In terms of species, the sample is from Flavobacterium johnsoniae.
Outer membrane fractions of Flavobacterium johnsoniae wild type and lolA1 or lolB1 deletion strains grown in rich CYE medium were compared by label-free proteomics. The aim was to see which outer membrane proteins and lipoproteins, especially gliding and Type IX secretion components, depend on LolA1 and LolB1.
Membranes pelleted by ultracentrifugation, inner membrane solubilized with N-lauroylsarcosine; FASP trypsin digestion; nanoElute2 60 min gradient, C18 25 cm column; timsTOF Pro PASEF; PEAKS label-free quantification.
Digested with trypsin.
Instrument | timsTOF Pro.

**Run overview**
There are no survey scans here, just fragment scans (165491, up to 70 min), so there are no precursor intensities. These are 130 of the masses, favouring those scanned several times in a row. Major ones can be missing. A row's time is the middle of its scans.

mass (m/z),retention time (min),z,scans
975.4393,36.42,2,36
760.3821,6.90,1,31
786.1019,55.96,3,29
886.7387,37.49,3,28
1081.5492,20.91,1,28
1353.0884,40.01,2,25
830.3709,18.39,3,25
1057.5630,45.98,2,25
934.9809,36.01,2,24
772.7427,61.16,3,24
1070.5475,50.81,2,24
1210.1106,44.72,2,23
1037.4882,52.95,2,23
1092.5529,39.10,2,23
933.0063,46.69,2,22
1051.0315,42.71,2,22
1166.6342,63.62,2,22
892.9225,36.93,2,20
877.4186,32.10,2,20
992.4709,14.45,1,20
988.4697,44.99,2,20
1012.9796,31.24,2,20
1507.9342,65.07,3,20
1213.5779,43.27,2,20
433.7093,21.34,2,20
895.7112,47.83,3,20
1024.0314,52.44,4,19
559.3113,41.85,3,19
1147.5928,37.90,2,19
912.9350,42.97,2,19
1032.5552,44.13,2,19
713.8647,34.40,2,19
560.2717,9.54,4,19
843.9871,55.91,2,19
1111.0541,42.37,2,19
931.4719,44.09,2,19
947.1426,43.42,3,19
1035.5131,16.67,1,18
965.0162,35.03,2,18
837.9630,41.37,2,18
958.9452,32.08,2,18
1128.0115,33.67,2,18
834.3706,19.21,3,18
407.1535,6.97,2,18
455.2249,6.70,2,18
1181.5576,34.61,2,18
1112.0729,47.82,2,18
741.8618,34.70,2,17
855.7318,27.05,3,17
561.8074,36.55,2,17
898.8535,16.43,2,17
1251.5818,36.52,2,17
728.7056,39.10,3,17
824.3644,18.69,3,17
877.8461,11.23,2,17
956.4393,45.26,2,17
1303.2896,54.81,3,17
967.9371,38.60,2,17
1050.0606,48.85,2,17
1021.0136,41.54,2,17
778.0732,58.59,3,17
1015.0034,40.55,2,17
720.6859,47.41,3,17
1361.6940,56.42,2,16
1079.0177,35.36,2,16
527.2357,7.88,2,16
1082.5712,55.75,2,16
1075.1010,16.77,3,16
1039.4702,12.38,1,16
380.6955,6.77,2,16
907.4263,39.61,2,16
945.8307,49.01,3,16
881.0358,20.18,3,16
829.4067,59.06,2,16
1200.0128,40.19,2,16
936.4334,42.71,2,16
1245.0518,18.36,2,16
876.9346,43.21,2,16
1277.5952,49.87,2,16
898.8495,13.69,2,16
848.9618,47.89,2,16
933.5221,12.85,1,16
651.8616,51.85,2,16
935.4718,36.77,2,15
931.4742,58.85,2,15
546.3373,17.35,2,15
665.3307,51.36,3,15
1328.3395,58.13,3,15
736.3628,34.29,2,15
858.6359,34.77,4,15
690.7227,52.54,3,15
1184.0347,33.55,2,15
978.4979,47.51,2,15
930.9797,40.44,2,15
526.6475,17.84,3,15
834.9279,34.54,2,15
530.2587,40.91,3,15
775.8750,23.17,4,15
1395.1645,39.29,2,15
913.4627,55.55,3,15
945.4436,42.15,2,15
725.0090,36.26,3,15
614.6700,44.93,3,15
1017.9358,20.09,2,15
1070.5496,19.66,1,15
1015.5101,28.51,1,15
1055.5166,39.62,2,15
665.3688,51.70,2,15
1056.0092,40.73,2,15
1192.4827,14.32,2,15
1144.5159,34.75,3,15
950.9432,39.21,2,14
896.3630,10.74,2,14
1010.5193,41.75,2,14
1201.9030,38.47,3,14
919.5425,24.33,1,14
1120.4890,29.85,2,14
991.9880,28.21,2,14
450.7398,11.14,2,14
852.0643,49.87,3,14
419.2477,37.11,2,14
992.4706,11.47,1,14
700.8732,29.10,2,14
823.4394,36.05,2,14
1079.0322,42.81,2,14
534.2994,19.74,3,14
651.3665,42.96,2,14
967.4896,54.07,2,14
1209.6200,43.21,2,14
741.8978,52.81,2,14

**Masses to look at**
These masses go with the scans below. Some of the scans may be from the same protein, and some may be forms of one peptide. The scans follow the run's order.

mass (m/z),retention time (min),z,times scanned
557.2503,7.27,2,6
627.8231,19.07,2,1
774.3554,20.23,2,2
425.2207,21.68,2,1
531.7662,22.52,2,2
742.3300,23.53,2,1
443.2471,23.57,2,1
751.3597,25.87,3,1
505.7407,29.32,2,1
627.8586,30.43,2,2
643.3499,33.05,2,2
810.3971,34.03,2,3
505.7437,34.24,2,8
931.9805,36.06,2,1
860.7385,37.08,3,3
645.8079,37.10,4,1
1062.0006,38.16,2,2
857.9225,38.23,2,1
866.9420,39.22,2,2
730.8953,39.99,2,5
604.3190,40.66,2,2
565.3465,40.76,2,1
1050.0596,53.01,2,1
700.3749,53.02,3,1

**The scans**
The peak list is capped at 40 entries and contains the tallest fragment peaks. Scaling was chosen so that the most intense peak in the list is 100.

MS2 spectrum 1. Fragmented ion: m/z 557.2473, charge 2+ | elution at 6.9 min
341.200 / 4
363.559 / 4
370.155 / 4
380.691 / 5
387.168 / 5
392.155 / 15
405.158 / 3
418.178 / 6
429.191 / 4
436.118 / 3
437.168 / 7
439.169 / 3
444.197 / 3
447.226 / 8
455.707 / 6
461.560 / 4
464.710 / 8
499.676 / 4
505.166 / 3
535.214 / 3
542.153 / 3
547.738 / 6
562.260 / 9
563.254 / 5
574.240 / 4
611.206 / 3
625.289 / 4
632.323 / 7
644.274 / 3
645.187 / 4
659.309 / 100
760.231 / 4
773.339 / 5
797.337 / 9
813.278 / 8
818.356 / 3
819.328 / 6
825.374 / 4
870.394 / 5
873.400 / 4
First choice: EGGPNPDANSR - 99%
Interpreted peaks:
341.200 / 4 [unknown]
363.559 / 4 [unknown]
370.155 / 4 [unknown]
380.691 / 5 [unknown]
387.168 / 5 [unknown]
392.155 / 15 [unknown]
405.158 / 3 [unknown]
418.178 / 6 [unknown]
429.191 / 4 [unknown]
436.118 / 3 [unknown]
437.168 / 7 [b5-H2O]
439.169 / 3 [unknown]
444.197 / 3 [unknown]
447.226 / 8 [y4]
455.707 / 6 [y9-NH3²⁺]
461.560 / 4 [unknown]
464.710 / 8 [unknown]
499.676 / 4 [unknown]
505.166 / 3 [unknown]
535.214 / 3 [b6-NH3]
542.153 / 3 [unknown]
547.738 / 6 [unknown]
562.260 / 9 [y5]
563.254 / 5 [unknown]
574.240 / 4 [unknown]
611.206 / 3 [unknown]
625.289 / 4 [unknown]
632.323 / 7 [unknown]
644.274 / 3 [unknown]
645.187 / 4 [unknown]
659.309 / 100 [y6]
760.231 / 4 [unknown]
773.339 / 5 [y7]
797.337 / 9 [unknown]
813.278 / 8 [unknown]
818.356 / 3 [unknown]
819.328 / 6 [unknown]
825.374 / 4 [unknown]
870.394 / 5 [y8]
873.400 / 4 [unknown]

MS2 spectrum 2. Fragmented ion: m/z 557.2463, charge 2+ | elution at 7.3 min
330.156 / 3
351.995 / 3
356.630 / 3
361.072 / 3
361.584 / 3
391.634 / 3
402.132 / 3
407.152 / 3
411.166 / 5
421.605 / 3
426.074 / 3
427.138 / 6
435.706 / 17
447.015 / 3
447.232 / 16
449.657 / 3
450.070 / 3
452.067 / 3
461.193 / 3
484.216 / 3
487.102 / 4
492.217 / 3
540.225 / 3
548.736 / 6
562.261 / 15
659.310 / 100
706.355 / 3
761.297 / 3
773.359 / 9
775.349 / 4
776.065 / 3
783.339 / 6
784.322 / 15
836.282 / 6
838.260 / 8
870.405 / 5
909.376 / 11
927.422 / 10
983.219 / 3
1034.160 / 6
Same precursor as scan 1 and at about the same time. Recurring here: that scan's y4, y5, y6 and y8.
First choice: EGGPNPDANSR - 99%
Interpreted peaks:
330.156 / 3 [y6²⁺]
351.995 / 3 [unknown]
356.630 / 3 [unknown]
361.072 / 3 [unknown]
361.584 / 3 [unknown]
391.634 / 3 [unknown]
402.132 / 3 [unknown]
407.152 / 3 [unknown]
411.166 / 5 [unknown]
421.605 / 3 [unknown]
426.074 / 3 [unknown]
427.138 / 6 [unknown]
435.706 / 17 [y8²⁺]
447.015 / 3 [unknown]
447.232 / 16 [y4]
449.657 / 3 [unknown]
450.070 / 3 [unknown]
452.067 / 3 [unknown]
461.193 / 3 [unknown]
484.216 / 3 [y10-NH3²⁺]
487.102 / 4 [unknown]
492.217 / 3 [unknown]
540.225 / 3 [unknown]
548.736 / 6 [precursor-NH3²⁺]
562.261 / 15 [y5]
659.310 / 100 [y6]
706.355 / 3 [unknown]
761.297 / 3 [unknown]
773.359 / 9 [y7]
775.349 / 4 [unknown]
776.065 / 3 [unknown]
783.339 / 6 [unknown]
784.322 / 15 [unknown]
836.282 / 6 [unknown]
838.260 / 8 [unknown]
870.405 / 5 [y8]
909.376 / 11 [unknown]
927.422 / 10 [y9]
983.219 / 3 [unknown]
1034.160 / 6 [unknown]

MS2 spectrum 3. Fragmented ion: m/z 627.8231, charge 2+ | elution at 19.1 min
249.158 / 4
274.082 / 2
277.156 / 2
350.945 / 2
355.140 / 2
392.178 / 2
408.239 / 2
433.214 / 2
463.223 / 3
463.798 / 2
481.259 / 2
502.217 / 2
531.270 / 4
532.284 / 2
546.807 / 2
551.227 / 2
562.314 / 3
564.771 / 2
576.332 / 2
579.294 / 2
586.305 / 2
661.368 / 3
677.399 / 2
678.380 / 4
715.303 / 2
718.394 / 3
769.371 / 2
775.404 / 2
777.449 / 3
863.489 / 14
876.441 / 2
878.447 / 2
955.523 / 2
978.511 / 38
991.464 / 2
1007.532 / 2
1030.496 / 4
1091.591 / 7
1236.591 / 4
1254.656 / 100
First choice: YLDSVTKDSVK - 90%
Interpreted peaks:
249.158 / 4 [a2]
274.082 / 2 [unknown]
277.156 / 2 [b2]
350.945 / 2 [unknown]
355.140 / 2 [unknown]
392.178 / 2 [b3]
408.239 / 2 [unknown]
433.214 / 2 [unknown]
463.223 / 3 [unknown]
463.798 / 2 [unknown]
481.259 / 2 [unknown]
502.217 / 2 [unknown]
531.270 / 4 [unknown]
532.284 / 2 [unknown]
546.807 / 2 [unknown]
551.227 / 2 [unknown]
562.314 / 3 [unknown]
564.771 / 2 [unknown]
576.332 / 2 [y5]
579.294 / 2 [unknown]
586.305 / 2 [unknown]
661.368 / 3 [unknown]
677.399 / 2 [unknown]
678.380 / 4 [unknown]
715.303 / 2 [unknown]
718.394 / 3 [unknown]
769.371 / 2 [unknown]
775.404 / 2 [unknown]
777.449 / 3 [unknown]
863.489 / 14 [y8]
876.441 / 2 [unknown]
878.447 / 2 [unknown]
955.523 / 2 [unknown]
978.511 / 38 [y9]
991.464 / 2 [b9-H2O]
1007.532 / 2 [unknown]
1030.496 / 4 [unknown]
1091.591 / 7 [y10]
1236.591 / 4 [unknown]
1254.656 / 100 [precursor]

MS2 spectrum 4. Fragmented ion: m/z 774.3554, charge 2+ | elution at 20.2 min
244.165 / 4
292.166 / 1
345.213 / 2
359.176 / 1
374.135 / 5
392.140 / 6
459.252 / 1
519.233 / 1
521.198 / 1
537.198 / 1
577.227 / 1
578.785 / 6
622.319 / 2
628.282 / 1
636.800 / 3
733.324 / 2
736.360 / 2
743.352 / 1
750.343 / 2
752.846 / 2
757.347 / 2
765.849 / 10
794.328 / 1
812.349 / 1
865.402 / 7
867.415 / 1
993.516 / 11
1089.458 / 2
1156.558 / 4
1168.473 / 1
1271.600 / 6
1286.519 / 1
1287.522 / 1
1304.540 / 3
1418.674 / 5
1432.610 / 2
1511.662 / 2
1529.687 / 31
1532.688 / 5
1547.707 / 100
First choice: EFDYKENYNTPK - 99%
Interpreted peaks:
244.165 / 4 [y2]
292.166 / 1 [unknown]
345.213 / 2 [y3]
359.176 / 1 [unknown]
374.135 / 5 [b3-H2O]
392.140 / 6 [b3]
459.252 / 1 [y4]
519.233 / 1 [unknown]
521.198 / 1 [internal-ENYN]
537.198 / 1 [b4-H2O]
577.227 / 1 [unknown]
578.785 / 6 [y9²⁺]
622.319 / 2 [y5]
628.282 / 1 [unknown]
636.800 / 3 [unknown]
733.324 / 2 [unknown]
736.360 / 2 [y6]
743.352 / 1 [unknown]
750.343 / 2 [unknown]
752.846 / 2 [unknown]
757.347 / 2 [unknown]
765.849 / 10 [precursor-NH3²⁺]
794.328 / 1 [b6-H2O]
812.349 / 1 [b6]
865.402 / 7 [y7]
867.415 / 1 [unknown]
993.516 / 11 [y8]
1089.458 / 2 [b8]
1156.558 / 4 [y9]
1168.473 / 1 [unknown]
1271.600 / 6 [y10]
1286.519 / 1 [b10-H2O]
1287.522 / 1 [b10-NH3]
1304.540 / 3 [b10]
1418.674 / 5 [y11]
1432.610 / 2 [unknown]
1511.662 / 2 [unknown]
1529.687 / 31 [unknown]
1532.688 / 5 [unknown]
1547.707 / 100 [precursor]

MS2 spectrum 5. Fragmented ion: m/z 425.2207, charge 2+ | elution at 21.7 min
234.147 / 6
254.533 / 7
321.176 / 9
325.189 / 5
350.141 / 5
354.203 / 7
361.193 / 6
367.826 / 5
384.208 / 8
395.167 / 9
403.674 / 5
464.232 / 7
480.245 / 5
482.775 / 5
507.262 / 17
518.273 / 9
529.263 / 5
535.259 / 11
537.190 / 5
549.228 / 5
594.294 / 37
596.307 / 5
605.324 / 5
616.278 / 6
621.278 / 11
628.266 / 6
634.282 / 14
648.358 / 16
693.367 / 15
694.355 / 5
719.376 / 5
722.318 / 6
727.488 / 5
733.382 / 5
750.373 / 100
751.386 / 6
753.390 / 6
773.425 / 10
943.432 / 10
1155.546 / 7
First choice: VGVSWSSK - 90%
Interpreted peaks:
234.147 / 6 [y2]
254.533 / 7 [unknown]
321.176 / 9 [y3]
325.189 / 5 [b4-H2O]
350.141 / 5 [unknown]
354.203 / 7 [unknown]
361.193 / 6 [unknown]
367.826 / 5 [unknown]
384.208 / 8 [unknown]
395.167 / 9 [unknown]
403.674 / 5 [unknown]
464.232 / 7 [unknown]
480.245 / 5 [unknown]
482.775 / 5 [unknown]
507.262 / 17 [y4]
518.273 / 9 [unknown]
529.263 / 5 [unknown]
535.259 / 11 [unknown]
537.190 / 5 [unknown]
549.228 / 5 [unknown]
594.294 / 37 [y5]
596.307 / 5 [unknown]
605.324 / 5 [unknown]
616.278 / 6 [unknown]
621.278 / 11 [unknown]
628.266 / 6 [unknown]
634.282 / 14 [unknown]
648.358 / 16 [unknown]
693.367 / 15 [y6]
694.355 / 5 [unknown]
719.376 / 5 [unknown]
722.318 / 6 [unknown]
727.488 / 5 [unknown]
733.382 / 5 [unknown]
750.373 / 100 [y7]
751.386 / 6 [unknown]
753.390 / 6 [unknown]
773.425 / 10 [unknown]
943.432 / 10 [unknown]
1155.546 / 7 [unknown]

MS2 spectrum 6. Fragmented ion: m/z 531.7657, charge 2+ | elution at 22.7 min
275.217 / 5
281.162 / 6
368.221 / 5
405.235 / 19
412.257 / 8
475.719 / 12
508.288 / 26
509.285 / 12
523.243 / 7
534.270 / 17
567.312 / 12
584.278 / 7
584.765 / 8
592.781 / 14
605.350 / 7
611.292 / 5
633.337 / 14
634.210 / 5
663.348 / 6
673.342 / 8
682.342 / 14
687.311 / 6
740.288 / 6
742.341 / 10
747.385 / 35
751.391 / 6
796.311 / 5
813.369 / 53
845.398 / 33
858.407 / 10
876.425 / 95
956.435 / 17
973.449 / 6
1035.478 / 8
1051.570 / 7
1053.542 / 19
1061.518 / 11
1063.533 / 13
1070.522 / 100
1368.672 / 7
First choice: SVENVEVMR - 99%
Interpreted peaks:
275.217 / 5 [unknown]
281.162 / 6 [unknown]
368.221 / 5 [unknown]
405.235 / 19 [y3]
412.257 / 8 [unknown]
475.719 / 12 [unknown]
508.288 / 26 [unknown]
509.285 / 12 [unknown]
523.243 / 7 [precursor-NH3²⁺]
534.270 / 17 [y4]
567.312 / 12 [unknown]
584.278 / 7 [unknown]
584.765 / 8 [unknown]
592.781 / 14 [unknown]
605.350 / 7 [unknown]
611.292 / 5 [unknown]
633.337 / 14 [y5]
634.210 / 5 [unknown]
663.348 / 6 [unknown]
673.342 / 8 [unknown]
682.342 / 14 [unknown]
687.311 / 6 [unknown]
740.288 / 6 [unknown]
742.341 / 10 [unknown]
747.385 / 35 [y6]
751.391 / 6 [unknown]
796.311 / 5 [unknown]
813.369 / 53 [unknown]
845.398 / 33 [unknown]
858.407 / 10 [y7-H2O]
876.425 / 95 [y7]
956.435 / 17 [unknown]
973.449 / 6 [unknown]
1035.478 / 8 [unknown]
1051.570 / 7 [unknown]
1053.542 / 19 [unknown]
1061.518 / 11 [unknown]
1063.533 / 13 [unknown]
1070.522 / 100 [unknown]
1368.672 / 7 [unknown]
Probable co-eluting peptide: QVALNPQYDYEKK, 3+, precursor 532.61. Ions: 412.257: b4, 567.312: y4, 682.342: y5, 1070.522: y8, 1368.672: y11

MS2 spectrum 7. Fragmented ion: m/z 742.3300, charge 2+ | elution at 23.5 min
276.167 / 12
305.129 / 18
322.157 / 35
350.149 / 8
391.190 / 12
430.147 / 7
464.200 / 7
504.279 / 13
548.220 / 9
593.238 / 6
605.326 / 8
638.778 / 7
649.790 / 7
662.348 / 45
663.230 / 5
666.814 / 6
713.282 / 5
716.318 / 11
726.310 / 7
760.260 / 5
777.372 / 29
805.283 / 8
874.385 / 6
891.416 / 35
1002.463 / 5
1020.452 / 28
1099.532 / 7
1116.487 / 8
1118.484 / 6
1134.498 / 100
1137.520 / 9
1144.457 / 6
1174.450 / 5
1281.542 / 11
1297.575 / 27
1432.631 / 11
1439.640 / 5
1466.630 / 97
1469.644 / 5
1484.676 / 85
First choice: WYNENDGTIDTR - 99%
Interpreted peaks:
276.167 / 12 [y2]
305.129 / 18 [unknown]
322.157 / 35 [a2]
350.149 / 8 [b2]
391.190 / 12 [y3]
430.147 / 7 [unknown]
464.200 / 7 [b3]
504.279 / 13 [y4]
548.220 / 9 [unknown]
593.238 / 6 [b4]
605.326 / 8 [y5]
638.778 / 7 [unknown]
649.790 / 7 [unknown]
662.348 / 45 [y6]
663.230 / 5 [unknown]
666.814 / 6 [unknown]
713.282 / 5 [unknown]
716.318 / 11 [unknown]
726.310 / 7 [unknown]
760.260 / 5 [unknown]
777.372 / 29 [y7]
805.283 / 8 [b6-NH3]
874.385 / 6 [y8-NH3]
891.416 / 35 [y8]
1002.463 / 5 [y9-H2O]
1020.452 / 28 [y9]
1099.532 / 7 [unknown]
1116.487 / 8 [y10-H2O]
1118.484 / 6 [unknown]
1134.498 / 100 [y10]
1137.520 / 9 [unknown]
1144.457 / 6 [unknown]
1174.450 / 5 [unknown]
1281.542 / 11 [unknown]
1297.575 / 27 [y11]
1432.631 / 11 [unknown]
1439.640 / 5 [unknown]
1466.630 / 97 [unknown]
1469.644 / 5 [unknown]
1484.676 / 85 [unknown]

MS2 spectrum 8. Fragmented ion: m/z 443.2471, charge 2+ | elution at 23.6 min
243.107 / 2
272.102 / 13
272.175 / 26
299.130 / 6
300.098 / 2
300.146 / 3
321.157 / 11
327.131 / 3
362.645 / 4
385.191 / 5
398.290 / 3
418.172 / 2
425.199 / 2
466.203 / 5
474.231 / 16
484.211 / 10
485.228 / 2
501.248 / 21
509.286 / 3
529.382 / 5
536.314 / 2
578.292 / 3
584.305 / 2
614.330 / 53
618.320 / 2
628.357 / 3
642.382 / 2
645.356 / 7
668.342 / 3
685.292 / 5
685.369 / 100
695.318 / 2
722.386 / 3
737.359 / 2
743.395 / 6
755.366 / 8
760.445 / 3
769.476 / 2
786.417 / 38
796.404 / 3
First choice: VTALYYR - 99%
Interpreted peaks:
243.107 / 2 [unknown]
272.102 / 13 [unknown]
272.175 / 26 [unknown]
299.130 / 6 [unknown]
300.098 / 2 [unknown]
300.146 / 3 [unknown]
321.157 / 11 [y2-NH3]
327.131 / 3 [internal-YY]
362.645 / 4 [unknown]
385.191 / 5 [y6-NH3²⁺]
398.290 / 3 [unknown]
418.172 / 2 [unknown]
425.199 / 2 [unknown]
466.203 / 5 [unknown]
474.231 / 16 [unknown]
484.211 / 10 [y3-NH3]
485.228 / 2 [unknown]
501.248 / 21 [y3]
509.286 / 3 [unknown]
529.382 / 5 [unknown]
536.314 / 2 [unknown]
578.292 / 3 [unknown]
584.305 / 2 [unknown]
614.330 / 53 [y4]
618.320 / 2 [unknown]
628.357 / 3 [unknown]
642.382 / 2 [unknown]
645.356 / 7 [unknown]
668.342 / 3 [y5-NH3]
685.292 / 5 [unknown]
685.369 / 100 [y5]
695.318 / 2 [unknown]
722.386 / 3 [unknown]
737.359 / 2 [unknown]
743.395 / 6 [unknown]
755.366 / 8 [unknown]
760.445 / 3 [unknown]
769.476 / 2 [unknown]
786.417 / 38 [y6]
796.404 / 3 [unknown]

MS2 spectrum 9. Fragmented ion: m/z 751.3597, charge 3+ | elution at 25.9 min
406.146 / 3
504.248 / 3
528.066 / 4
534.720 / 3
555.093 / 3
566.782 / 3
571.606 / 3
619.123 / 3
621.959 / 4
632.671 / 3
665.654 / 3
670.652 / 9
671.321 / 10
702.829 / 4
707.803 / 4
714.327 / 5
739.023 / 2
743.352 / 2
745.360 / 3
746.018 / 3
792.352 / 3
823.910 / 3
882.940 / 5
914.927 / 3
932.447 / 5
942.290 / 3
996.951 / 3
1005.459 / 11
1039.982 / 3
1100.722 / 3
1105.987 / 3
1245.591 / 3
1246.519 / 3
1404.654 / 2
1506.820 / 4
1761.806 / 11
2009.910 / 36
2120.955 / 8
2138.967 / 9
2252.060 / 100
First choice: LEFTDNKPNADKYENYYK - 90%
Interpreted peaks:
406.146 / 3 [unknown]
504.248 / 3 [y7²⁺]
528.066 / 4 [unknown]
534.720 / 3 [unknown]
555.093 / 3 [unknown]
566.782 / 3 [unknown]
571.606 / 3 [unknown]
619.123 / 3 [unknown]
621.959 / 4 [unknown]
632.671 / 3 [unknown]
665.654 / 3 [unknown]
670.652 / 9 [y16³⁺]
671.321 / 10 [unknown]
702.829 / 4 [y11²⁺]
707.803 / 4 [unknown]
714.327 / 5 [unknown]
739.023 / 2 [unknown]
743.352 / 2 [unknown]
745.360 / 3 [precursor-H2O³⁺]
746.018 / 3 [unknown]
792.352 / 3 [unknown]
823.910 / 3 [y13²⁺]
882.940 / 5 [unknown]
914.927 / 3 [unknown]
932.447 / 5 [unknown]
942.290 / 3 [unknown]
996.951 / 3 [y16-NH3²⁺]
1005.459 / 11 [y16²⁺]
1039.982 / 3 [unknown]
1100.722 / 3 [unknown]
1105.987 / 3 [unknown]
1245.591 / 3 [b11]
1246.519 / 3 [unknown]
1404.654 / 2 [y11]
1506.820 / 4 [unknown]
1761.806 / 11 [y14]
2009.910 / 36 [y16]
2120.955 / 8 [y17-H2O]
2138.967 / 9 [y17]
2252.060 / 100 [precursor]

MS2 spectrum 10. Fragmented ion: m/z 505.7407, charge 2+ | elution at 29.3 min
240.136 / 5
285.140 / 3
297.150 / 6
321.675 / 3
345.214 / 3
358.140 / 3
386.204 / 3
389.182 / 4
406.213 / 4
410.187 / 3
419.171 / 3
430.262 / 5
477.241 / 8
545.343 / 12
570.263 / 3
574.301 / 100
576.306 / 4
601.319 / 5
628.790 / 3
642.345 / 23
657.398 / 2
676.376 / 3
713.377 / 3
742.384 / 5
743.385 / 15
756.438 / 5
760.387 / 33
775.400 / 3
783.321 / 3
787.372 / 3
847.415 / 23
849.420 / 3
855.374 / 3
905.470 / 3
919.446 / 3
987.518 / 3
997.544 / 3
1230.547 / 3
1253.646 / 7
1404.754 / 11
First choice: YSWPAQMK - 99%
Interpreted peaks:
240.136 / 5 [unknown]
285.140 / 3 [unknown]
297.150 / 6 [unknown]
321.675 / 3 [unknown]
345.214 / 3 [unknown]
358.140 / 3 [unknown]
386.204 / 3 [unknown]
389.182 / 4 [y3-NH3]
406.213 / 4 [y3]
410.187 / 3 [unknown]
419.171 / 3 [b3-H2O]
430.262 / 5 [unknown]
477.241 / 8 [y4]
545.343 / 12 [unknown]
570.263 / 3 [unknown]
574.301 / 100 [y5]
576.306 / 4 [unknown]
601.319 / 5 [unknown]
628.790 / 3 [unknown]
642.345 / 23 [unknown]
657.398 / 2 [unknown]
676.376 / 3 [unknown]
713.377 / 3 [unknown]
742.384 / 5 [unknown]
743.385 / 15 [unknown]
756.438 / 5 [unknown]
760.387 / 33 [y6]
775.400 / 3 [unknown]
783.321 / 3 [unknown]
787.372 / 3 [unknown]
847.415 / 23 [y7]
849.420 / 3 [unknown]
855.374 / 3 [unknown]
905.470 / 3 [unknown]
919.446 / 3 [unknown]
987.518 / 3 [unknown]
997.544 / 3 [unknown]
1230.547 / 3 [unknown]
1253.646 / 7 [unknown]
1404.754 / 11 [unknown]

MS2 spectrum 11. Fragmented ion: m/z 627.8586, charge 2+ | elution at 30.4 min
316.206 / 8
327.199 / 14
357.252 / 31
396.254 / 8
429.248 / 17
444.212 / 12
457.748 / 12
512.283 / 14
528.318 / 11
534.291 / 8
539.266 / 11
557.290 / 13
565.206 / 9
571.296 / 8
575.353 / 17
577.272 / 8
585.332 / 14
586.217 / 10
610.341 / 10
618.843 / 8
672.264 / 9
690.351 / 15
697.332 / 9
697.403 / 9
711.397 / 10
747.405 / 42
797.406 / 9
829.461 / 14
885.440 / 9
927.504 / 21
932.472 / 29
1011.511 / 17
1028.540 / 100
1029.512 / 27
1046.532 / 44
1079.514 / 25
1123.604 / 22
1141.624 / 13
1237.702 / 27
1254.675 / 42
First choice: no reliable match

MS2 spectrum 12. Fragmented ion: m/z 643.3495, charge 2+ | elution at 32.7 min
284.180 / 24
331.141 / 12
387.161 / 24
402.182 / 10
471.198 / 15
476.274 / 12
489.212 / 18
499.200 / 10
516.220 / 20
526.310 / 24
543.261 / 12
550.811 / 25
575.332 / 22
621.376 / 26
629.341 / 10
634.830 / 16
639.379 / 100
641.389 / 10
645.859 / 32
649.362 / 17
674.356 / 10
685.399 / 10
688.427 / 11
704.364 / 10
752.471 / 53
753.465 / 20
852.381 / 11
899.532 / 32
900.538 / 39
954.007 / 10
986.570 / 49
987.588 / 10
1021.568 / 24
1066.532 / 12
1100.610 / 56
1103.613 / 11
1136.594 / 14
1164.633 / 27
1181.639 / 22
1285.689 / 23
First choice: NANSFIIEIHK - 99%
Interpreted peaks:
284.180 / 24 [unknown]
331.141 / 12 [unknown]
387.161 / 24 [b4]
402.182 / 10 [unknown]
471.198 / 15 [unknown]
476.274 / 12 [unknown]
489.212 / 18 [unknown]
499.200 / 10 [unknown]
516.220 / 20 [b5-H2O]
526.310 / 24 [unknown]
543.261 / 12 [unknown]
550.811 / 25 [y9²⁺]
575.332 / 22 [unknown]
621.376 / 26 [y5-H2O]
629.341 / 10 [unknown]
634.830 / 16 [precursor-NH3²⁺]
639.379 / 100 [y5]
641.389 / 10 [unknown]
645.859 / 32 [unknown]
649.362 / 17 [unknown]
674.356 / 10 [unknown]
685.399 / 10 [unknown]
688.427 / 11 [unknown]
704.364 / 10 [unknown]
752.471 / 53 [y6]
753.465 / 20 [unknown]
852.381 / 11 [unknown]
899.532 / 32 [y7]
900.538 / 39 [unknown]
954.007 / 10 [unknown]
986.570 / 49 [y8]
987.588 / 10 [unknown]
1021.568 / 24 [unknown]
1066.532 / 12 [unknown]
1100.610 / 56 [y9]
1103.613 / 11 [unknown]
1136.594 / 14 [unknown]
1164.633 / 27 [unknown]
1181.639 / 22 [unknown]
1285.689 / 23 [precursor]

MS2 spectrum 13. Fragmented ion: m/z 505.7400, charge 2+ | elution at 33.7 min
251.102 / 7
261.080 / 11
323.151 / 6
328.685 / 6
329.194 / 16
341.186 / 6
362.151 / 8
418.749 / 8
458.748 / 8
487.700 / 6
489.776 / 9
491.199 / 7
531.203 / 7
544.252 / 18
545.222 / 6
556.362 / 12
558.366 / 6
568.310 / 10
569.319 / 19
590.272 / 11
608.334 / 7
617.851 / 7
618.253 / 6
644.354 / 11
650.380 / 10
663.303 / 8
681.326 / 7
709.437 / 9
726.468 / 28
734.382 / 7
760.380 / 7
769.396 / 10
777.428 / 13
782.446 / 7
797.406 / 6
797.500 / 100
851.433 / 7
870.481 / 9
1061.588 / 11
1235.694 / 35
First choice: YSWPAQMK - 60%
Interpreted peaks:
251.102 / 7 [b2]
261.080 / 11 [unknown]
323.151 / 6 [unknown]
328.685 / 6 [unknown]
329.194 / 16 [unknown]
341.186 / 6 [unknown]
362.151 / 8 [unknown]
418.749 / 8 [unknown]
458.748 / 8 [unknown]
487.700 / 6 [unknown]
489.776 / 9 [unknown]
491.199 / 7 [unknown]
531.203 / 7 [unknown]
544.252 / 18 [unknown]
545.222 / 6 [unknown]
556.362 / 12 [unknown]
558.366 / 6 [unknown]
568.310 / 10 [unknown]
569.319 / 19 [unknown]
590.272 / 11 [unknown]
608.334 / 7 [unknown]
617.851 / 7 [unknown]
618.253 / 6 [unknown]
644.354 / 11 [unknown]
650.380 / 10 [unknown]
663.303 / 8 [unknown]
681.326 / 7 [unknown]
709.437 / 9 [unknown]
726.468 / 28 [unknown]
734.382 / 7 [unknown]
760.380 / 7 [y6]
769.396 / 10 [unknown]
777.428 / 13 [unknown]
782.446 / 7 [unknown]
797.406 / 6 [unknown]
797.500 / 100 [unknown]
851.433 / 7 [unknown]
870.481 / 9 [unknown]
1061.588 / 11 [unknown]
1235.694 / 35 [unknown]

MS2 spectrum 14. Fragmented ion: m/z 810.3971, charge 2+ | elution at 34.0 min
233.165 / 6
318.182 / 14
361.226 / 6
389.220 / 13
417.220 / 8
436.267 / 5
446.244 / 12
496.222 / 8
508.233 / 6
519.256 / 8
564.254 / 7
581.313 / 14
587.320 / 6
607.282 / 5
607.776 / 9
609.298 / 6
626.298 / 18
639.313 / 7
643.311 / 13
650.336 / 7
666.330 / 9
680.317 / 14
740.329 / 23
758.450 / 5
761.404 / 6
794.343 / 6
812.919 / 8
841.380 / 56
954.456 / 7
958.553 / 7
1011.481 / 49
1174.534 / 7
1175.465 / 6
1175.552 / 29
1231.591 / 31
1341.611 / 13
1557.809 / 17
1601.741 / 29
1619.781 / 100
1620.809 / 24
First choice: FLGAGYGITNSYNSR - 99%
Interpreted peaks:
233.165 / 6 [a2]
318.182 / 14 [b3]
361.226 / 6 [a4]
389.220 / 13 [b4]
417.220 / 8 [unknown]
436.267 / 5 [unknown]
446.244 / 12 [b5]
496.222 / 8 [unknown]
508.233 / 6 [unknown]
519.256 / 8 [unknown]
564.254 / 7 [unknown]
581.313 / 14 [unknown]
587.320 / 6 [unknown]
607.282 / 5 [y11-H2O²⁺]
607.776 / 9 [y11-NH3²⁺]
609.298 / 6 [b6]
626.298 / 18 [y5]
639.313 / 7 [unknown]
643.311 / 13 [unknown]
650.336 / 7 [unknown]
666.330 / 9 [b7]
680.317 / 14 [y13²⁺]
740.329 / 23 [y6]
758.450 / 5 [unknown]
761.404 / 6 [b8-H2O]
794.343 / 6 [unknown]
812.919 / 8 [unknown]
841.380 / 56 [y7]
954.456 / 7 [y8]
958.553 / 7 [unknown]
1011.481 / 49 [y9]
1174.534 / 7 [y10]
1175.465 / 6 [unknown]
1175.552 / 29 [unknown]
1231.591 / 31 [y11]
1341.611 / 13 [b13-NH3]
1557.809 / 17 [unknown]
1601.741 / 29 [unknown]
1619.781 / 100 [precursor]
1620.809 / 24 [unknown]

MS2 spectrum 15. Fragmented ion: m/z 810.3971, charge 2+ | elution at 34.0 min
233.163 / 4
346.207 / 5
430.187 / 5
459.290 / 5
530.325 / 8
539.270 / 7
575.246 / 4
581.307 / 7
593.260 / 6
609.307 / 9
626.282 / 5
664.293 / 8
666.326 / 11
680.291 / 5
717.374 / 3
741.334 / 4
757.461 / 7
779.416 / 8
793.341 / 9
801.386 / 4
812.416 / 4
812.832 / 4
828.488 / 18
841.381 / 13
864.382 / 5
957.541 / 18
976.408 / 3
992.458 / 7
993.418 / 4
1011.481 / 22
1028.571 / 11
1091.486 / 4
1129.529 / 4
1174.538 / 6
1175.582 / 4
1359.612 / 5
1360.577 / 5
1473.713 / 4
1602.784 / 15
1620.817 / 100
The same precursor as scan 14 and at about the same time. Shared peaks include scan 14's b6, b7, y7, y9 and y10.
First choice: FLGAGYGITNSYNSR - 90%
Interpreted peaks:
233.163 / 4 [a2]
346.207 / 5 [unknown]
430.187 / 5 [unknown]
459.290 / 5 [unknown]
530.325 / 8 [unknown]
539.270 / 7 [unknown]
575.246 / 4 [unknown]
581.307 / 7 [a6]
593.260 / 6 [unknown]
609.307 / 9 [b6]
626.282 / 5 [y5]
664.293 / 8 [unknown]
666.326 / 11 [b7]
680.291 / 5 [unknown]
717.374 / 3 [unknown]
741.334 / 4 [unknown]
757.461 / 7 [unknown]
779.416 / 8 [b8]
793.341 / 9 [unknown]
801.386 / 4 [precursor-H2O²⁺]
812.416 / 4 [unknown]
812.832 / 4 [unknown]
828.488 / 18 [unknown]
841.381 / 13 [y7]
864.382 / 5 [unknown]
957.541 / 18 [unknown]
976.408 / 3 [unknown]
992.458 / 7 [unknown]
993.418 / 4 [unknown]
1011.481 / 22 [y9]
1028.571 / 11 [unknown]
1091.486 / 4 [unknown]
1129.529 / 4 [unknown]
1174.538 / 6 [y10]
1175.582 / 4 [unknown]
1359.612 / 5 [y13]
1360.577 / 5 [unknown]
1473.713 / 4 [unknown]
1602.784 / 15 [unknown]
1620.817 / 100 [unknown]

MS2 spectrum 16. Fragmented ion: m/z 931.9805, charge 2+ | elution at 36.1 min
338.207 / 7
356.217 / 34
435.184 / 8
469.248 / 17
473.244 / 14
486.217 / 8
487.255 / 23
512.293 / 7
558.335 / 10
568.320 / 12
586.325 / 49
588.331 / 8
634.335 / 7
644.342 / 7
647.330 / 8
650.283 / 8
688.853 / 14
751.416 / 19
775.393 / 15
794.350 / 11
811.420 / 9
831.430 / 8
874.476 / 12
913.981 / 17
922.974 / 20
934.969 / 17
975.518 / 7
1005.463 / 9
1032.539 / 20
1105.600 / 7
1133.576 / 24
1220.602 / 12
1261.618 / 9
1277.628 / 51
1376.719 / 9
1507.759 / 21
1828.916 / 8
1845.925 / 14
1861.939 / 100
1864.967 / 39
First choice: ELIMVGSTGTVQNDGTLK - 99%
Interpreted peaks:
338.207 / 7 [b3-H2O]
356.217 / 34 [b3]
435.184 / 8 [unknown]
469.248 / 17 [b4-H2O]
473.244 / 14 [unknown]
486.217 / 8 [unknown]
487.255 / 23 [b4]
512.293 / 7 [unknown]
558.335 / 10 [a5]
568.320 / 12 [b5-H2O]
586.325 / 49 [b5]
588.331 / 8 [unknown]
634.335 / 7 [unknown]
644.342 / 7 [unknown]
647.330 / 8 [y6]
650.283 / 8 [unknown]
688.853 / 14 [y14²⁺]
751.416 / 19 [unknown]
775.393 / 15 [y7]
794.350 / 11 [unknown]
811.420 / 9 [unknown]
831.430 / 8 [b8]
874.476 / 12 [y8]
913.981 / 17 [unknown]
922.974 / 20 [precursor-H2O²⁺]
934.969 / 17 [unknown]
975.518 / 7 [y9]
1005.463 / 9 [unknown]
1032.539 / 20 [y10]
1105.600 / 7 [unknown]
1133.576 / 24 [y11]
1220.602 / 12 [y12]
1261.618 / 9 [unknown]
1277.628 / 51 [y13]
1376.719 / 9 [y14]
1507.759 / 21 [y15]
1828.916 / 8 [unknown]
1845.925 / 14 [unknown]
1861.939 / 100 [unknown]
1864.967 / 39 [unknown]

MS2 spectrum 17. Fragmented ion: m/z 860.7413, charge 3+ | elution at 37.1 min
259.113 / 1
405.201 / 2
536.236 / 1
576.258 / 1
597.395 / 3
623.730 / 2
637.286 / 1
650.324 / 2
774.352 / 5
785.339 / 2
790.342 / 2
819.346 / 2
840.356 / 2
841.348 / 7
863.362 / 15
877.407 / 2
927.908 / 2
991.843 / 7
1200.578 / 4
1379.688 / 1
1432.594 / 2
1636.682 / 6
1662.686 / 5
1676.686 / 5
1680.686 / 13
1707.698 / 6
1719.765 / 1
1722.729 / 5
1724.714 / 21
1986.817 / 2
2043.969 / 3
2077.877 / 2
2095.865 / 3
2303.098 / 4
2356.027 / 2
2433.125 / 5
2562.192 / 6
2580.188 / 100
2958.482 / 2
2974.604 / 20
First choice: LIEKIEEDDDVMNVYHTMKEE - 90%
Interpreted peaks:
259.113 / 1 [unknown]
405.201 / 2 [y3]
536.236 / 1 [y4]
576.258 / 1 [unknown]
597.395 / 3 [b5]
623.730 / 2 [unknown]
637.286 / 1 [y5]
650.324 / 2 [b11²⁺]
774.352 / 5 [y6]
785.339 / 2 [unknown]
790.342 / 2 [unknown]
819.346 / 2 [unknown]
840.356 / 2 [unknown]
841.348 / 7 [unknown]
863.362 / 15 [y14²⁺]
877.407 / 2 [unknown]
927.908 / 2 [unknown]
991.843 / 7 [unknown]
1200.578 / 4 [b10]
1379.688 / 1 [unknown]
1432.594 / 2 [unknown]
1636.682 / 6 [unknown]
1662.686 / 5 [unknown]
1676.686 / 5 [unknown]
1680.686 / 13 [unknown]
1707.698 / 6 [y14-H2O]
1719.765 / 1 [unknown]
1722.729 / 5 [unknown]
1724.714 / 21 [unknown]
1986.817 / 2 [unknown]
2043.969 / 3 [unknown]
2077.877 / 2 [unknown]
2095.865 / 3 [unknown]
2303.098 / 4 [unknown]
2356.027 / 2 [unknown]
2433.125 / 5 [b20]
2562.192 / 6 [unknown]
2580.188 / 100 [precursor]
2958.482 / 2 [unknown]
2974.604 / 20 [unknown]

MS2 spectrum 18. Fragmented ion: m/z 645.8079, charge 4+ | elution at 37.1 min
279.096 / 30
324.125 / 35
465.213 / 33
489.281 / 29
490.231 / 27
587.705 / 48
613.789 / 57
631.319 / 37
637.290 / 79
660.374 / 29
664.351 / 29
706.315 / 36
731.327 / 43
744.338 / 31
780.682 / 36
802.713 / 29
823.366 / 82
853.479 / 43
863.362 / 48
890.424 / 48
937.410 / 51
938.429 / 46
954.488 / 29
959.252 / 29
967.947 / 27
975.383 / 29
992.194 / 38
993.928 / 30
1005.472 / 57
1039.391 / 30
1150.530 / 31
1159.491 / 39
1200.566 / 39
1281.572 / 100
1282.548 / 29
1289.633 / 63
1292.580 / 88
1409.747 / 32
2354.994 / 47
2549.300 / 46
The same neutral mass as scan 17, at another charge and at about the same time. Shared peaks include that scan's b10, y5 and y14²⁺.
First choice: LIEKIEEDDDVMNVYHTMKEE - 90%
Interpreted peaks:
279.096 / 30 [unknown]
324.125 / 35 [unknown]
465.213 / 33 [unknown]
489.281 / 29 [unknown]
490.231 / 27 [unknown]
587.705 / 48 [unknown]
613.789 / 57 [unknown]
631.319 / 37 [unknown]
637.290 / 79 [y5]
660.374 / 29 [unknown]
664.351 / 29 [unknown]
706.315 / 36 [unknown]
731.327 / 43 [unknown]
744.338 / 31 [unknown]
780.682 / 36 [unknown]
802.713 / 29 [unknown]
823.366 / 82 [unknown]
853.479 / 43 [unknown]
863.362 / 48 [y14²⁺]
890.424 / 48 [unknown]
937.410 / 51 [y7]
938.429 / 46 [unknown]
954.488 / 29 [unknown]
959.252 / 29 [unknown]
967.947 / 27 [unknown]
975.383 / 29 [unknown]
992.194 / 38 [unknown]
993.928 / 30 [unknown]
1005.472 / 57 [unknown]
1039.391 / 30 [unknown]
1150.530 / 31 [y9]
1159.491 / 39 [unknown]
1200.566 / 39 [b10]
1281.572 / 100 [y10]
1282.548 / 29 [unknown]
1289.633 / 63 [unknown]
1292.580 / 88 [unknown]
1409.747 / 32 [unknown]
2354.994 / 47 [unknown]
2549.300 / 46 [unknown]

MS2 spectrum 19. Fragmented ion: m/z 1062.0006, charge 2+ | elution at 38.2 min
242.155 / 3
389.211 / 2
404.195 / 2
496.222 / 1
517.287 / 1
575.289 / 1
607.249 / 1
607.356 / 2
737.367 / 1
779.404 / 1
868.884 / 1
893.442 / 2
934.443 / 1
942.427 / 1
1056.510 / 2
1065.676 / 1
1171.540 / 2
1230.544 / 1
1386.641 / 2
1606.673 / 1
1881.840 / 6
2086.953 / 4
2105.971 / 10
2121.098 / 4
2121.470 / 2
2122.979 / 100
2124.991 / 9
First choice: IQFQGYSQDYNGDYLVGR - 90%
Interpreted peaks:
242.155 / 3 [unknown]
389.211 / 2 [unknown]
404.195 / 2 [unknown]
496.222 / 1 [unknown]
517.287 / 1 [unknown]
575.289 / 1 [unknown]
607.249 / 1 [unknown]
607.356 / 2 [y5]
737.367 / 1 [b6]
779.404 / 1 [y7]
868.884 / 1 [unknown]
893.442 / 2 [y8]
934.443 / 1 [b8-H2O]
942.427 / 1 [unknown]
1056.510 / 2 [y9]
1065.676 / 1 [unknown]
1171.540 / 2 [y10]
1230.544 / 1 [b10]
1386.641 / 2 [y12]
1606.673 / 1 [unknown]
1881.840 / 6 [y16]
2086.953 / 4 [unknown]
2105.971 / 10 [unknown]
2121.098 / 4 [unknown]
2121.470 / 2 [unknown]
2122.979 / 100 [precursor]
2124.991 / 9 [unknown]

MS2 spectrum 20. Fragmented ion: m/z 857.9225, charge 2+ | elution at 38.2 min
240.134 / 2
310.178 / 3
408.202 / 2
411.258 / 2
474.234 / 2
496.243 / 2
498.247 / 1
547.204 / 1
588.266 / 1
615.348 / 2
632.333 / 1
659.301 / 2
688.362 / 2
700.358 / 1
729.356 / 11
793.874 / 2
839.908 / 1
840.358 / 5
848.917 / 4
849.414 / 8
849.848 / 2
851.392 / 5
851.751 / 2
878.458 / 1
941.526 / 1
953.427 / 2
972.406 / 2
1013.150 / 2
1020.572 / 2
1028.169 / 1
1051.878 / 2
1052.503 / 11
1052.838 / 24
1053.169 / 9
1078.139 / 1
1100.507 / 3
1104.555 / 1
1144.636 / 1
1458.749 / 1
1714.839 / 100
First choice: EKPFLFIDNDGEYK - 90%
Interpreted peaks:
240.134 / 2 [b2-H2O]
310.178 / 3 [y2]
408.202 / 2 [unknown]
411.258 / 2 [unknown]
474.234 / 2 [unknown]
496.243 / 2 [y4]
498.247 / 1 [unknown]
547.204 / 1 [unknown]
588.266 / 1 [unknown]
615.348 / 2 [b5]
632.333 / 1 [unknown]
659.301 / 2 [unknown]
688.362 / 2 [unknown]
700.358 / 1 [unknown]
729.356 / 11 [y12²⁺]
793.874 / 2 [unknown]
839.908 / 1 [unknown]
840.358 / 5 [unknown]
848.917 / 4 [precursor-H2O²⁺]
849.414 / 8 [precursor-NH3²⁺]
849.848 / 2 [unknown]
851.392 / 5 [unknown]
851.751 / 2 [unknown]
878.458 / 1 [unknown]
941.526 / 1 [unknown]
953.427 / 2 [y8]
972.406 / 2 [unknown]
1013.150 / 2 [unknown]
1020.572 / 2 [unknown]
1028.169 / 1 [unknown]
1051.878 / 2 [unknown]
1052.503 / 11 [unknown]
1052.838 / 24 [unknown]
1053.169 / 9 [unknown]
1078.139 / 1 [unknown]
1100.507 / 3 [unknown]
1104.555 / 1 [unknown]
1144.636 / 1 [unknown]
1458.749 / 1 [unknown]
1714.839 / 100 [precursor]

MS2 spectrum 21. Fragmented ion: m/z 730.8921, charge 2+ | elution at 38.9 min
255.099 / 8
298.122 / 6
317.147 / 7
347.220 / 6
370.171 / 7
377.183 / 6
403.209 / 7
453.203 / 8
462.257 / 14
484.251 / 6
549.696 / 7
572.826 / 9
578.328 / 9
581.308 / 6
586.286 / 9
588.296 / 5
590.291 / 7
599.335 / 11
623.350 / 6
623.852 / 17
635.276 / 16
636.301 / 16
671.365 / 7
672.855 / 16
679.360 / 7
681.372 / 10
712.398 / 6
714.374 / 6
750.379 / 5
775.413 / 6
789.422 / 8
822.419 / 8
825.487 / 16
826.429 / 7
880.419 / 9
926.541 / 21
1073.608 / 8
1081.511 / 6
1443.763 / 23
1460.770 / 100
First choice: TNTAFTLLHDVTK - 99%
Interpreted peaks:
255.099 / 8 [unknown]
298.122 / 6 [unknown]
317.147 / 7 [b3]
347.220 / 6 [unknown]
370.171 / 7 [b4-H2O]
377.183 / 6 [unknown]
403.209 / 7 [unknown]
453.203 / 8 [unknown]
462.257 / 14 [y4]
484.251 / 6 [unknown]
549.696 / 7 [unknown]
572.826 / 9 [y10²⁺]
578.328 / 9 [unknown]
581.308 / 6 [y5-H2O]
586.286 / 9 [unknown]
588.296 / 5 [unknown]
590.291 / 7 [unknown]
599.335 / 11 [unknown]
623.350 / 6 [y11²⁺]
623.852 / 17 [unknown]
635.276 / 16 [unknown]
636.301 / 16 [b6]
671.365 / 7 [y12-H2O²⁺]
672.855 / 16 [unknown]
679.360 / 7 [unknown]
681.372 / 10 [unknown]
712.398 / 6 [y6]
714.374 / 6 [unknown]
750.379 / 5 [unknown]
775.413 / 6 [unknown]
789.422 / 8 [unknown]
822.419 / 8 [unknown]
825.487 / 16 [y7]
826.429 / 7 [unknown]
880.419 / 9 [unknown]
926.541 / 21 [y8]
1073.608 / 8 [y9]
1081.511 / 6 [unknown]
1443.763 / 23 [unknown]
1460.770 / 100 [unknown]

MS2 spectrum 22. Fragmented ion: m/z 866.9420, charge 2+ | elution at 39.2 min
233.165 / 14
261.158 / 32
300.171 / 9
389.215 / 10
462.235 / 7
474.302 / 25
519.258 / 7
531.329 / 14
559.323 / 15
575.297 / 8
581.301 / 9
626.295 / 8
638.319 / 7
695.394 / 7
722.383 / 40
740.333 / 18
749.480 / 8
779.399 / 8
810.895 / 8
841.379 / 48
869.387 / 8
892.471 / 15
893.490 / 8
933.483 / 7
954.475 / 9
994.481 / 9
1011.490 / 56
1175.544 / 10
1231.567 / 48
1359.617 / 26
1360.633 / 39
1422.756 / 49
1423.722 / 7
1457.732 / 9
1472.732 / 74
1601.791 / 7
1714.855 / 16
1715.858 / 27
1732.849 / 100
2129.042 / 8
Against scan 14, this peptide measures about 113.09 Da heavier. The peaks in common include scan 14's y5, y6, y7, y8, y9 and y11. Shifted by that mass: scan 14's b5 to 559.323 (b6 here), b6 to 722.383 (b7 here).
First choice: IFLGAGYGITNSYNSR - 99%
Interpreted peaks:
233.165 / 14 [a2]
261.158 / 32 [b2]
300.171 / 9 [unknown]
389.215 / 10 [internal-FLGA]
462.235 / 7 [unknown]
474.302 / 25 [unknown]
519.258 / 7 [unknown]
531.329 / 14 [a6]
559.323 / 15 [b6]
575.297 / 8 [unknown]
581.301 / 9 [unknown]
626.295 / 8 [y5]
638.319 / 7 [unknown]
695.394 / 7 [unknown]
722.383 / 40 [b7]
740.333 / 18 [y6]
749.480 / 8 [unknown]
779.399 / 8 [b8]
810.895 / 8 [unknown]
841.379 / 48 [y7]
869.387 / 8 [unknown]
892.471 / 15 [unknown]
893.490 / 8 [unknown]
933.483 / 7 [unknown]
954.475 / 9 [y8]
994.481 / 9 [unknown]
1011.490 / 56 [y9]
1175.544 / 10 [unknown]
1231.567 / 48 [y11]
1359.617 / 26 [y13]
1360.633 / 39 [unknown]
1422.756 / 49 [unknown]
1423.722 / 7 [unknown]
1457.732 / 9 [unknown]
1472.732 / 74 [y14]
1601.791 / 7 [y15-H2O]
1714.855 / 16 [unknown]
1715.858 / 27 [unknown]
1732.849 / 100 [unknown]
2129.042 / 8 [unknown]

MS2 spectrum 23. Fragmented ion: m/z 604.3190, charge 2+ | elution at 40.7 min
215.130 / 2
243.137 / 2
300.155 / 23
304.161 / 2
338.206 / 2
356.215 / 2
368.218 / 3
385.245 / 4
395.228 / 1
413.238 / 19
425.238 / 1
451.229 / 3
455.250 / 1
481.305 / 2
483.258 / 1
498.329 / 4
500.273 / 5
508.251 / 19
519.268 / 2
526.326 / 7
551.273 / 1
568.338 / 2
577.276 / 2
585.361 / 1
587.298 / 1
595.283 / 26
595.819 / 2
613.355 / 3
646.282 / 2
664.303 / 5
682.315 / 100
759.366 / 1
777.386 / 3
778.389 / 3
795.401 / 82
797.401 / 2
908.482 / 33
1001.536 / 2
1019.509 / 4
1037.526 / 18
First choice: GLEILSSGFER - 99%
Interpreted peaks:
215.130 / 2 [unknown]
243.137 / 2 [unknown]
300.155 / 23 [b3]
304.161 / 2 [y2]
338.206 / 2 [internal-LEI-H2O]
356.215 / 2 [internal-LEI]
368.218 / 3 [unknown]
385.245 / 4 [a4]
395.228 / 1 [b4-H2O]
413.238 / 19 [b4]
425.238 / 1 [unknown]
451.229 / 3 [y3]
455.250 / 1 [unknown]
481.305 / 2 [unknown]
483.258 / 1 [unknown]
498.329 / 4 [a5]
500.273 / 5 [unknown]
508.251 / 19 [y4]
519.268 / 2 [y9²⁺]
526.326 / 7 [b5]
551.273 / 1 [unknown]
568.338 / 2 [unknown]
577.276 / 2 [y5-H2O]
585.361 / 1 [a6]
587.298 / 1 [unknown]
595.283 / 26 [y5]
595.819 / 2 [unknown]
613.355 / 3 [b6]
646.282 / 2 [unknown]
664.303 / 5 [y6-H2O]
682.315 / 100 [y6]
759.366 / 1 [unknown]
777.386 / 3 [y7-H2O]
778.389 / 3 [y7-H2O M+1]
795.401 / 82 [y7]
797.401 / 2 [unknown]
908.482 / 33 [y8]
1001.536 / 2 [unknown]
1019.509 / 4 [y9-H2O]
1037.526 / 18 [y9]

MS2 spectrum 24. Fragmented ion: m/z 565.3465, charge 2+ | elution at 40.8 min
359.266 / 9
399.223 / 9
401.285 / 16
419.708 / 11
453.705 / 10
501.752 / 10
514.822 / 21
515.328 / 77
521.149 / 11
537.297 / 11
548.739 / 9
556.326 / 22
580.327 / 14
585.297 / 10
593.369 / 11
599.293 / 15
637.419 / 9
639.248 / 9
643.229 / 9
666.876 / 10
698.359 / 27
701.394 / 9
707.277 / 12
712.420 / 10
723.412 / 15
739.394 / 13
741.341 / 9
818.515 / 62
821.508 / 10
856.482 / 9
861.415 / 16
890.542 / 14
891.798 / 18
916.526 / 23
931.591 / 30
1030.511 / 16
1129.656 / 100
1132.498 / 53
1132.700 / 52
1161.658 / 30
First choice: TPLSSILIASK - 90%
Interpreted peaks:
359.266 / 9 [unknown]
399.223 / 9 [b4]
401.285 / 16 [unknown]
419.708 / 11 [unknown]
453.705 / 10 [unknown]
501.752 / 10 [unknown]
514.822 / 21 [y10²⁺]
515.328 / 77 [unknown]
521.149 / 11 [unknown]
537.297 / 11 [unknown]
548.739 / 9 [unknown]
556.326 / 22 [unknown]
580.327 / 14 [unknown]
585.297 / 10 [unknown]
593.369 / 11 [unknown]
599.293 / 15 [unknown]
637.419 / 9 [unknown]
639.248 / 9 [unknown]
643.229 / 9 [unknown]
666.876 / 10 [unknown]
698.359 / 27 [unknown]
701.394 / 9 [unknown]
707.277 / 12 [unknown]
712.420 / 10 [b7]
723.412 / 15 [unknown]
739.394 / 13 [unknown]
741.341 / 9 [unknown]
818.515 / 62 [unknown]
821.508 / 10 [unknown]
856.482 / 9 [unknown]
861.415 / 16 [unknown]
890.542 / 14 [unknown]
891.798 / 18 [unknown]
916.526 / 23 [unknown]
931.591 / 30 [y9]
1030.511 / 16 [unknown]
1129.656 / 100 [unknown]
1132.498 / 53 [unknown]
1132.700 / 52 [unknown]
1161.658 / 30 [unknown]

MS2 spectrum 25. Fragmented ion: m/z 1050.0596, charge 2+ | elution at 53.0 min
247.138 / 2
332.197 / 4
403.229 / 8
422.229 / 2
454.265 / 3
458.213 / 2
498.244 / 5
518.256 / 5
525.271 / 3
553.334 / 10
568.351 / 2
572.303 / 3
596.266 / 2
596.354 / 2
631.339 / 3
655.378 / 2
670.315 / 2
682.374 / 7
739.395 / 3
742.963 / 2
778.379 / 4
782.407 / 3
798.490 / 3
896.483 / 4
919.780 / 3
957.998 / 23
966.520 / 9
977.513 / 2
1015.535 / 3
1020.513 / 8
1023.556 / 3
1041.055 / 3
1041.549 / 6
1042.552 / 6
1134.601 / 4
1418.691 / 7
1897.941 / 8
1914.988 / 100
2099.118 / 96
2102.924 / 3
First choice: AIPTAVEGQVLQNFLDANAK - 99%
Interpreted peaks:
247.138 / 2 [unknown]
332.197 / 4 [unknown]
403.229 / 8 [y4]
422.229 / 2 [unknown]
454.265 / 3 [b5]
458.213 / 2 [unknown]
498.244 / 5 [unknown]
518.256 / 5 [y5]
525.271 / 3 [unknown]
553.334 / 10 [b6]
568.351 / 2 [unknown]
572.303 / 3 [unknown]
596.266 / 2 [unknown]
596.354 / 2 [unknown]
631.339 / 3 [y6]
655.378 / 2 [unknown]
670.315 / 2 [unknown]
682.374 / 7 [b7]
739.395 / 3 [b8]
742.963 / 2 [unknown]
778.379 / 4 [unknown]
782.407 / 3 [unknown]
798.490 / 3 [unknown]
896.483 / 4 [unknown]
919.780 / 3 [unknown]
957.998 / 23 [y18²⁺]
966.520 / 9 [b10]
977.513 / 2 [unknown]
1015.535 / 3 [unknown]
1020.513 / 8 [y9]
1023.556 / 3 [unknown]
1041.055 / 3 [precursor-H2O²⁺]
1041.549 / 6 [precursor-NH3²⁺]
1042.552 / 6 [unknown]
1134.601 / 4 [unknown]
1418.691 / 7 [unknown]
1897.941 / 8 [unknown]
1914.988 / 100 [y18]
2099.118 / 96 [precursor]
2102.924 / 3 [unknown]

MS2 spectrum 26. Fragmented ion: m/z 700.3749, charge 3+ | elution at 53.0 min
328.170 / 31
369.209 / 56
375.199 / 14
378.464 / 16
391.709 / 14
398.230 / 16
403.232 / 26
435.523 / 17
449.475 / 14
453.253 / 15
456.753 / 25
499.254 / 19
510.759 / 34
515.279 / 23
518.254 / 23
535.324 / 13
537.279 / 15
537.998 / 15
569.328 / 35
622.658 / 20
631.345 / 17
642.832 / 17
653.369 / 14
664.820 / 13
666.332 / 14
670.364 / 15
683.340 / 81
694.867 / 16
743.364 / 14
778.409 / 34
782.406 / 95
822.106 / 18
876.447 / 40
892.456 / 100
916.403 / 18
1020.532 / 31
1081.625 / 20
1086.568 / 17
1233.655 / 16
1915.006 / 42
The same neutral mass as scan 25, in a different charge state and at about the same time. Shared peaks include that scan's y4, y5, y6 and y18.
First choice: AIPTAVEGQVLQNFLDANAK - 90%
Interpreted peaks:
328.170 / 31 [unknown]
369.209 / 56 [unknown]
375.199 / 14 [unknown]
378.464 / 16 [unknown]
391.709 / 14 [unknown]
398.230 / 16 [unknown]
403.232 / 26 [y4]
435.523 / 17 [unknown]
449.475 / 14 [unknown]
453.253 / 15 [unknown]
456.753 / 25 [unknown]
499.254 / 19 [unknown]
510.759 / 34 [y9²⁺]
515.279 / 23 [unknown]
518.254 / 23 [y5]
535.324 / 13 [b6-H2O]
537.279 / 15 [unknown]
537.998 / 15 [unknown]
569.328 / 35 [unknown]
622.658 / 20 [unknown]
631.345 / 17 [y6]
642.832 / 17 [unknown]
653.369 / 14 [unknown]
664.820 / 13 [unknown]
666.332 / 14 [unknown]
670.364 / 15 [unknown]
683.340 / 81 [unknown]
694.867 / 16 [unknown]
743.364 / 14 [unknown]
778.409 / 34 [y7]
782.406 / 95 [unknown]
822.106 / 18 [unknown]
876.447 / 40 [unknown]
892.456 / 100 [y8]
916.403 / 18 [unknown]
1020.532 / 31 [unknown]
1081.625 / 20 [unknown]
1086.568 / 17 [unknown]
1233.655 / 16 [unknown]
1915.006 / 42 [y18]

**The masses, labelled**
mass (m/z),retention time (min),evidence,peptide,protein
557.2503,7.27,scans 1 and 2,EGGPNPDANSR,Fjoh_2560
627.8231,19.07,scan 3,YLDSVTKDSVK,Predicted PurR-regulated permease PerM (A0A1M5SK88)
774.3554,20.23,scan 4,EFDYKENYNTPK,Uncharacterized protein (A5FJP8)
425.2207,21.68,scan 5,VGVSWSSK,Uncharacterized protein (A0A1M5KRD3)
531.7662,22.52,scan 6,SVENVEVMR,Uncharacterized protein (A0A1M5KRD3)
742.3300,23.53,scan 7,WYNENDGTIDTR,Uncharacterized protein (A5FJP8)
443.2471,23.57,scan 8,VTALYYR,Uncharacterized protein (A5FJP8)
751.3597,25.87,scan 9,LEFTDNKPNADKYENYYK,Uncharacterized protein (A0A1M5KRD3)
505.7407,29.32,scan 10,YSWPAQMK,Uncharacterized protein (A0A1M6TSQ5)
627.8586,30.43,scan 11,not assigned,-
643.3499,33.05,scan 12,NANSFIIEIHK,Predicted PurR-regulated permease PerM (A0A1M5SK88)
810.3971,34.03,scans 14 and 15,FLGAGYGITNSYNSR,Uncharacterized protein (A5FJP8)
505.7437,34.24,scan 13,YSWPAQMK (uncertain),"Uncharacterized protein (A0A1M6TSQ5), if the peptide is right"
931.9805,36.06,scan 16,ELIMVGSTGTVQNDGTLK,Uncharacterized protein (A0A1M6TSQ5)
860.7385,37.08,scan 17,LIEKIEEDDDVMNVYHTMKEE,Fjoh_2560
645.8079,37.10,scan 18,LIEKIEEDDDVMNVYHTMKEE,Fjoh_2560
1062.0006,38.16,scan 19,IQFQGYSQDYNGDYLVGR,Uncharacterized protein (A5FJP8)
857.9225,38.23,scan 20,EKPFLFIDNDGEYK,Uncharacterized protein (A0A1M5KRD3)
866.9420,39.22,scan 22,IFLGAGYGITNSYNSR,Uncharacterized protein (A5FJP8)
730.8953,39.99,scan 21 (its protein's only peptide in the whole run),TNTAFTLLHDVTK,Fjoh_2955 (rests on one peptide)
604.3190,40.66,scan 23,GLEILSSGFER,Fjoh_2560
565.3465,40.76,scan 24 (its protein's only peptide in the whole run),TPLSSILIASK,histidine kinase (A0A1M6WR33) (rests on one peptide)
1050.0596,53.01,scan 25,AIPTAVEGQVLQNFLDANAK,Uncharacterized protein (A0A1M6TSQ5)
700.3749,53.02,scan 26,AIPTAVEGQVLQNFLDANAK,Uncharacterized protein (A0A1M6TSQ5)

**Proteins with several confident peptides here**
- Scans 1, 2, 17, 18 and 23: 3 peptides of Probable transcriptional regulatory protein Fjoh_2560 (Fjoh_2560, A5FGS7). These scans cover residues 36-46, 188-198 and 217-237 of its 237 residues.
- Scans 3 and 12: 2 peptides of Predicted PurR-regulated permease PerM (SAMN05444388_11025, A0A1M5SK88). These scans cover residues 101-111 and 127-137 of its 366 residues.
- Scans 4, 7, 8, 14, 15, 19 and 22: 6 peptides of Uncharacterized protein (Fjoh_1531, A5FJP8). These scans cover residues 74-80, 115-132, 135-158 and 195-210 of its 292 residues.
- Scans 5, 6, 9 and 20: 4 peptides of Uncharacterized protein (SAMN05444388_103183, A0A1M5KRD3). These scans cover residues 84-101, 231-239, 342-355 and 366-373 of its 722 residues.
- Scans 10, 16, 25 and 26: 3 peptides of Uncharacterized protein (SAMN05444388_11087, A0A1M6TSQ5). These scans cover residues 47-64, 87-94 and 115-134 of its 142 residues. Scan 13 may belong here too.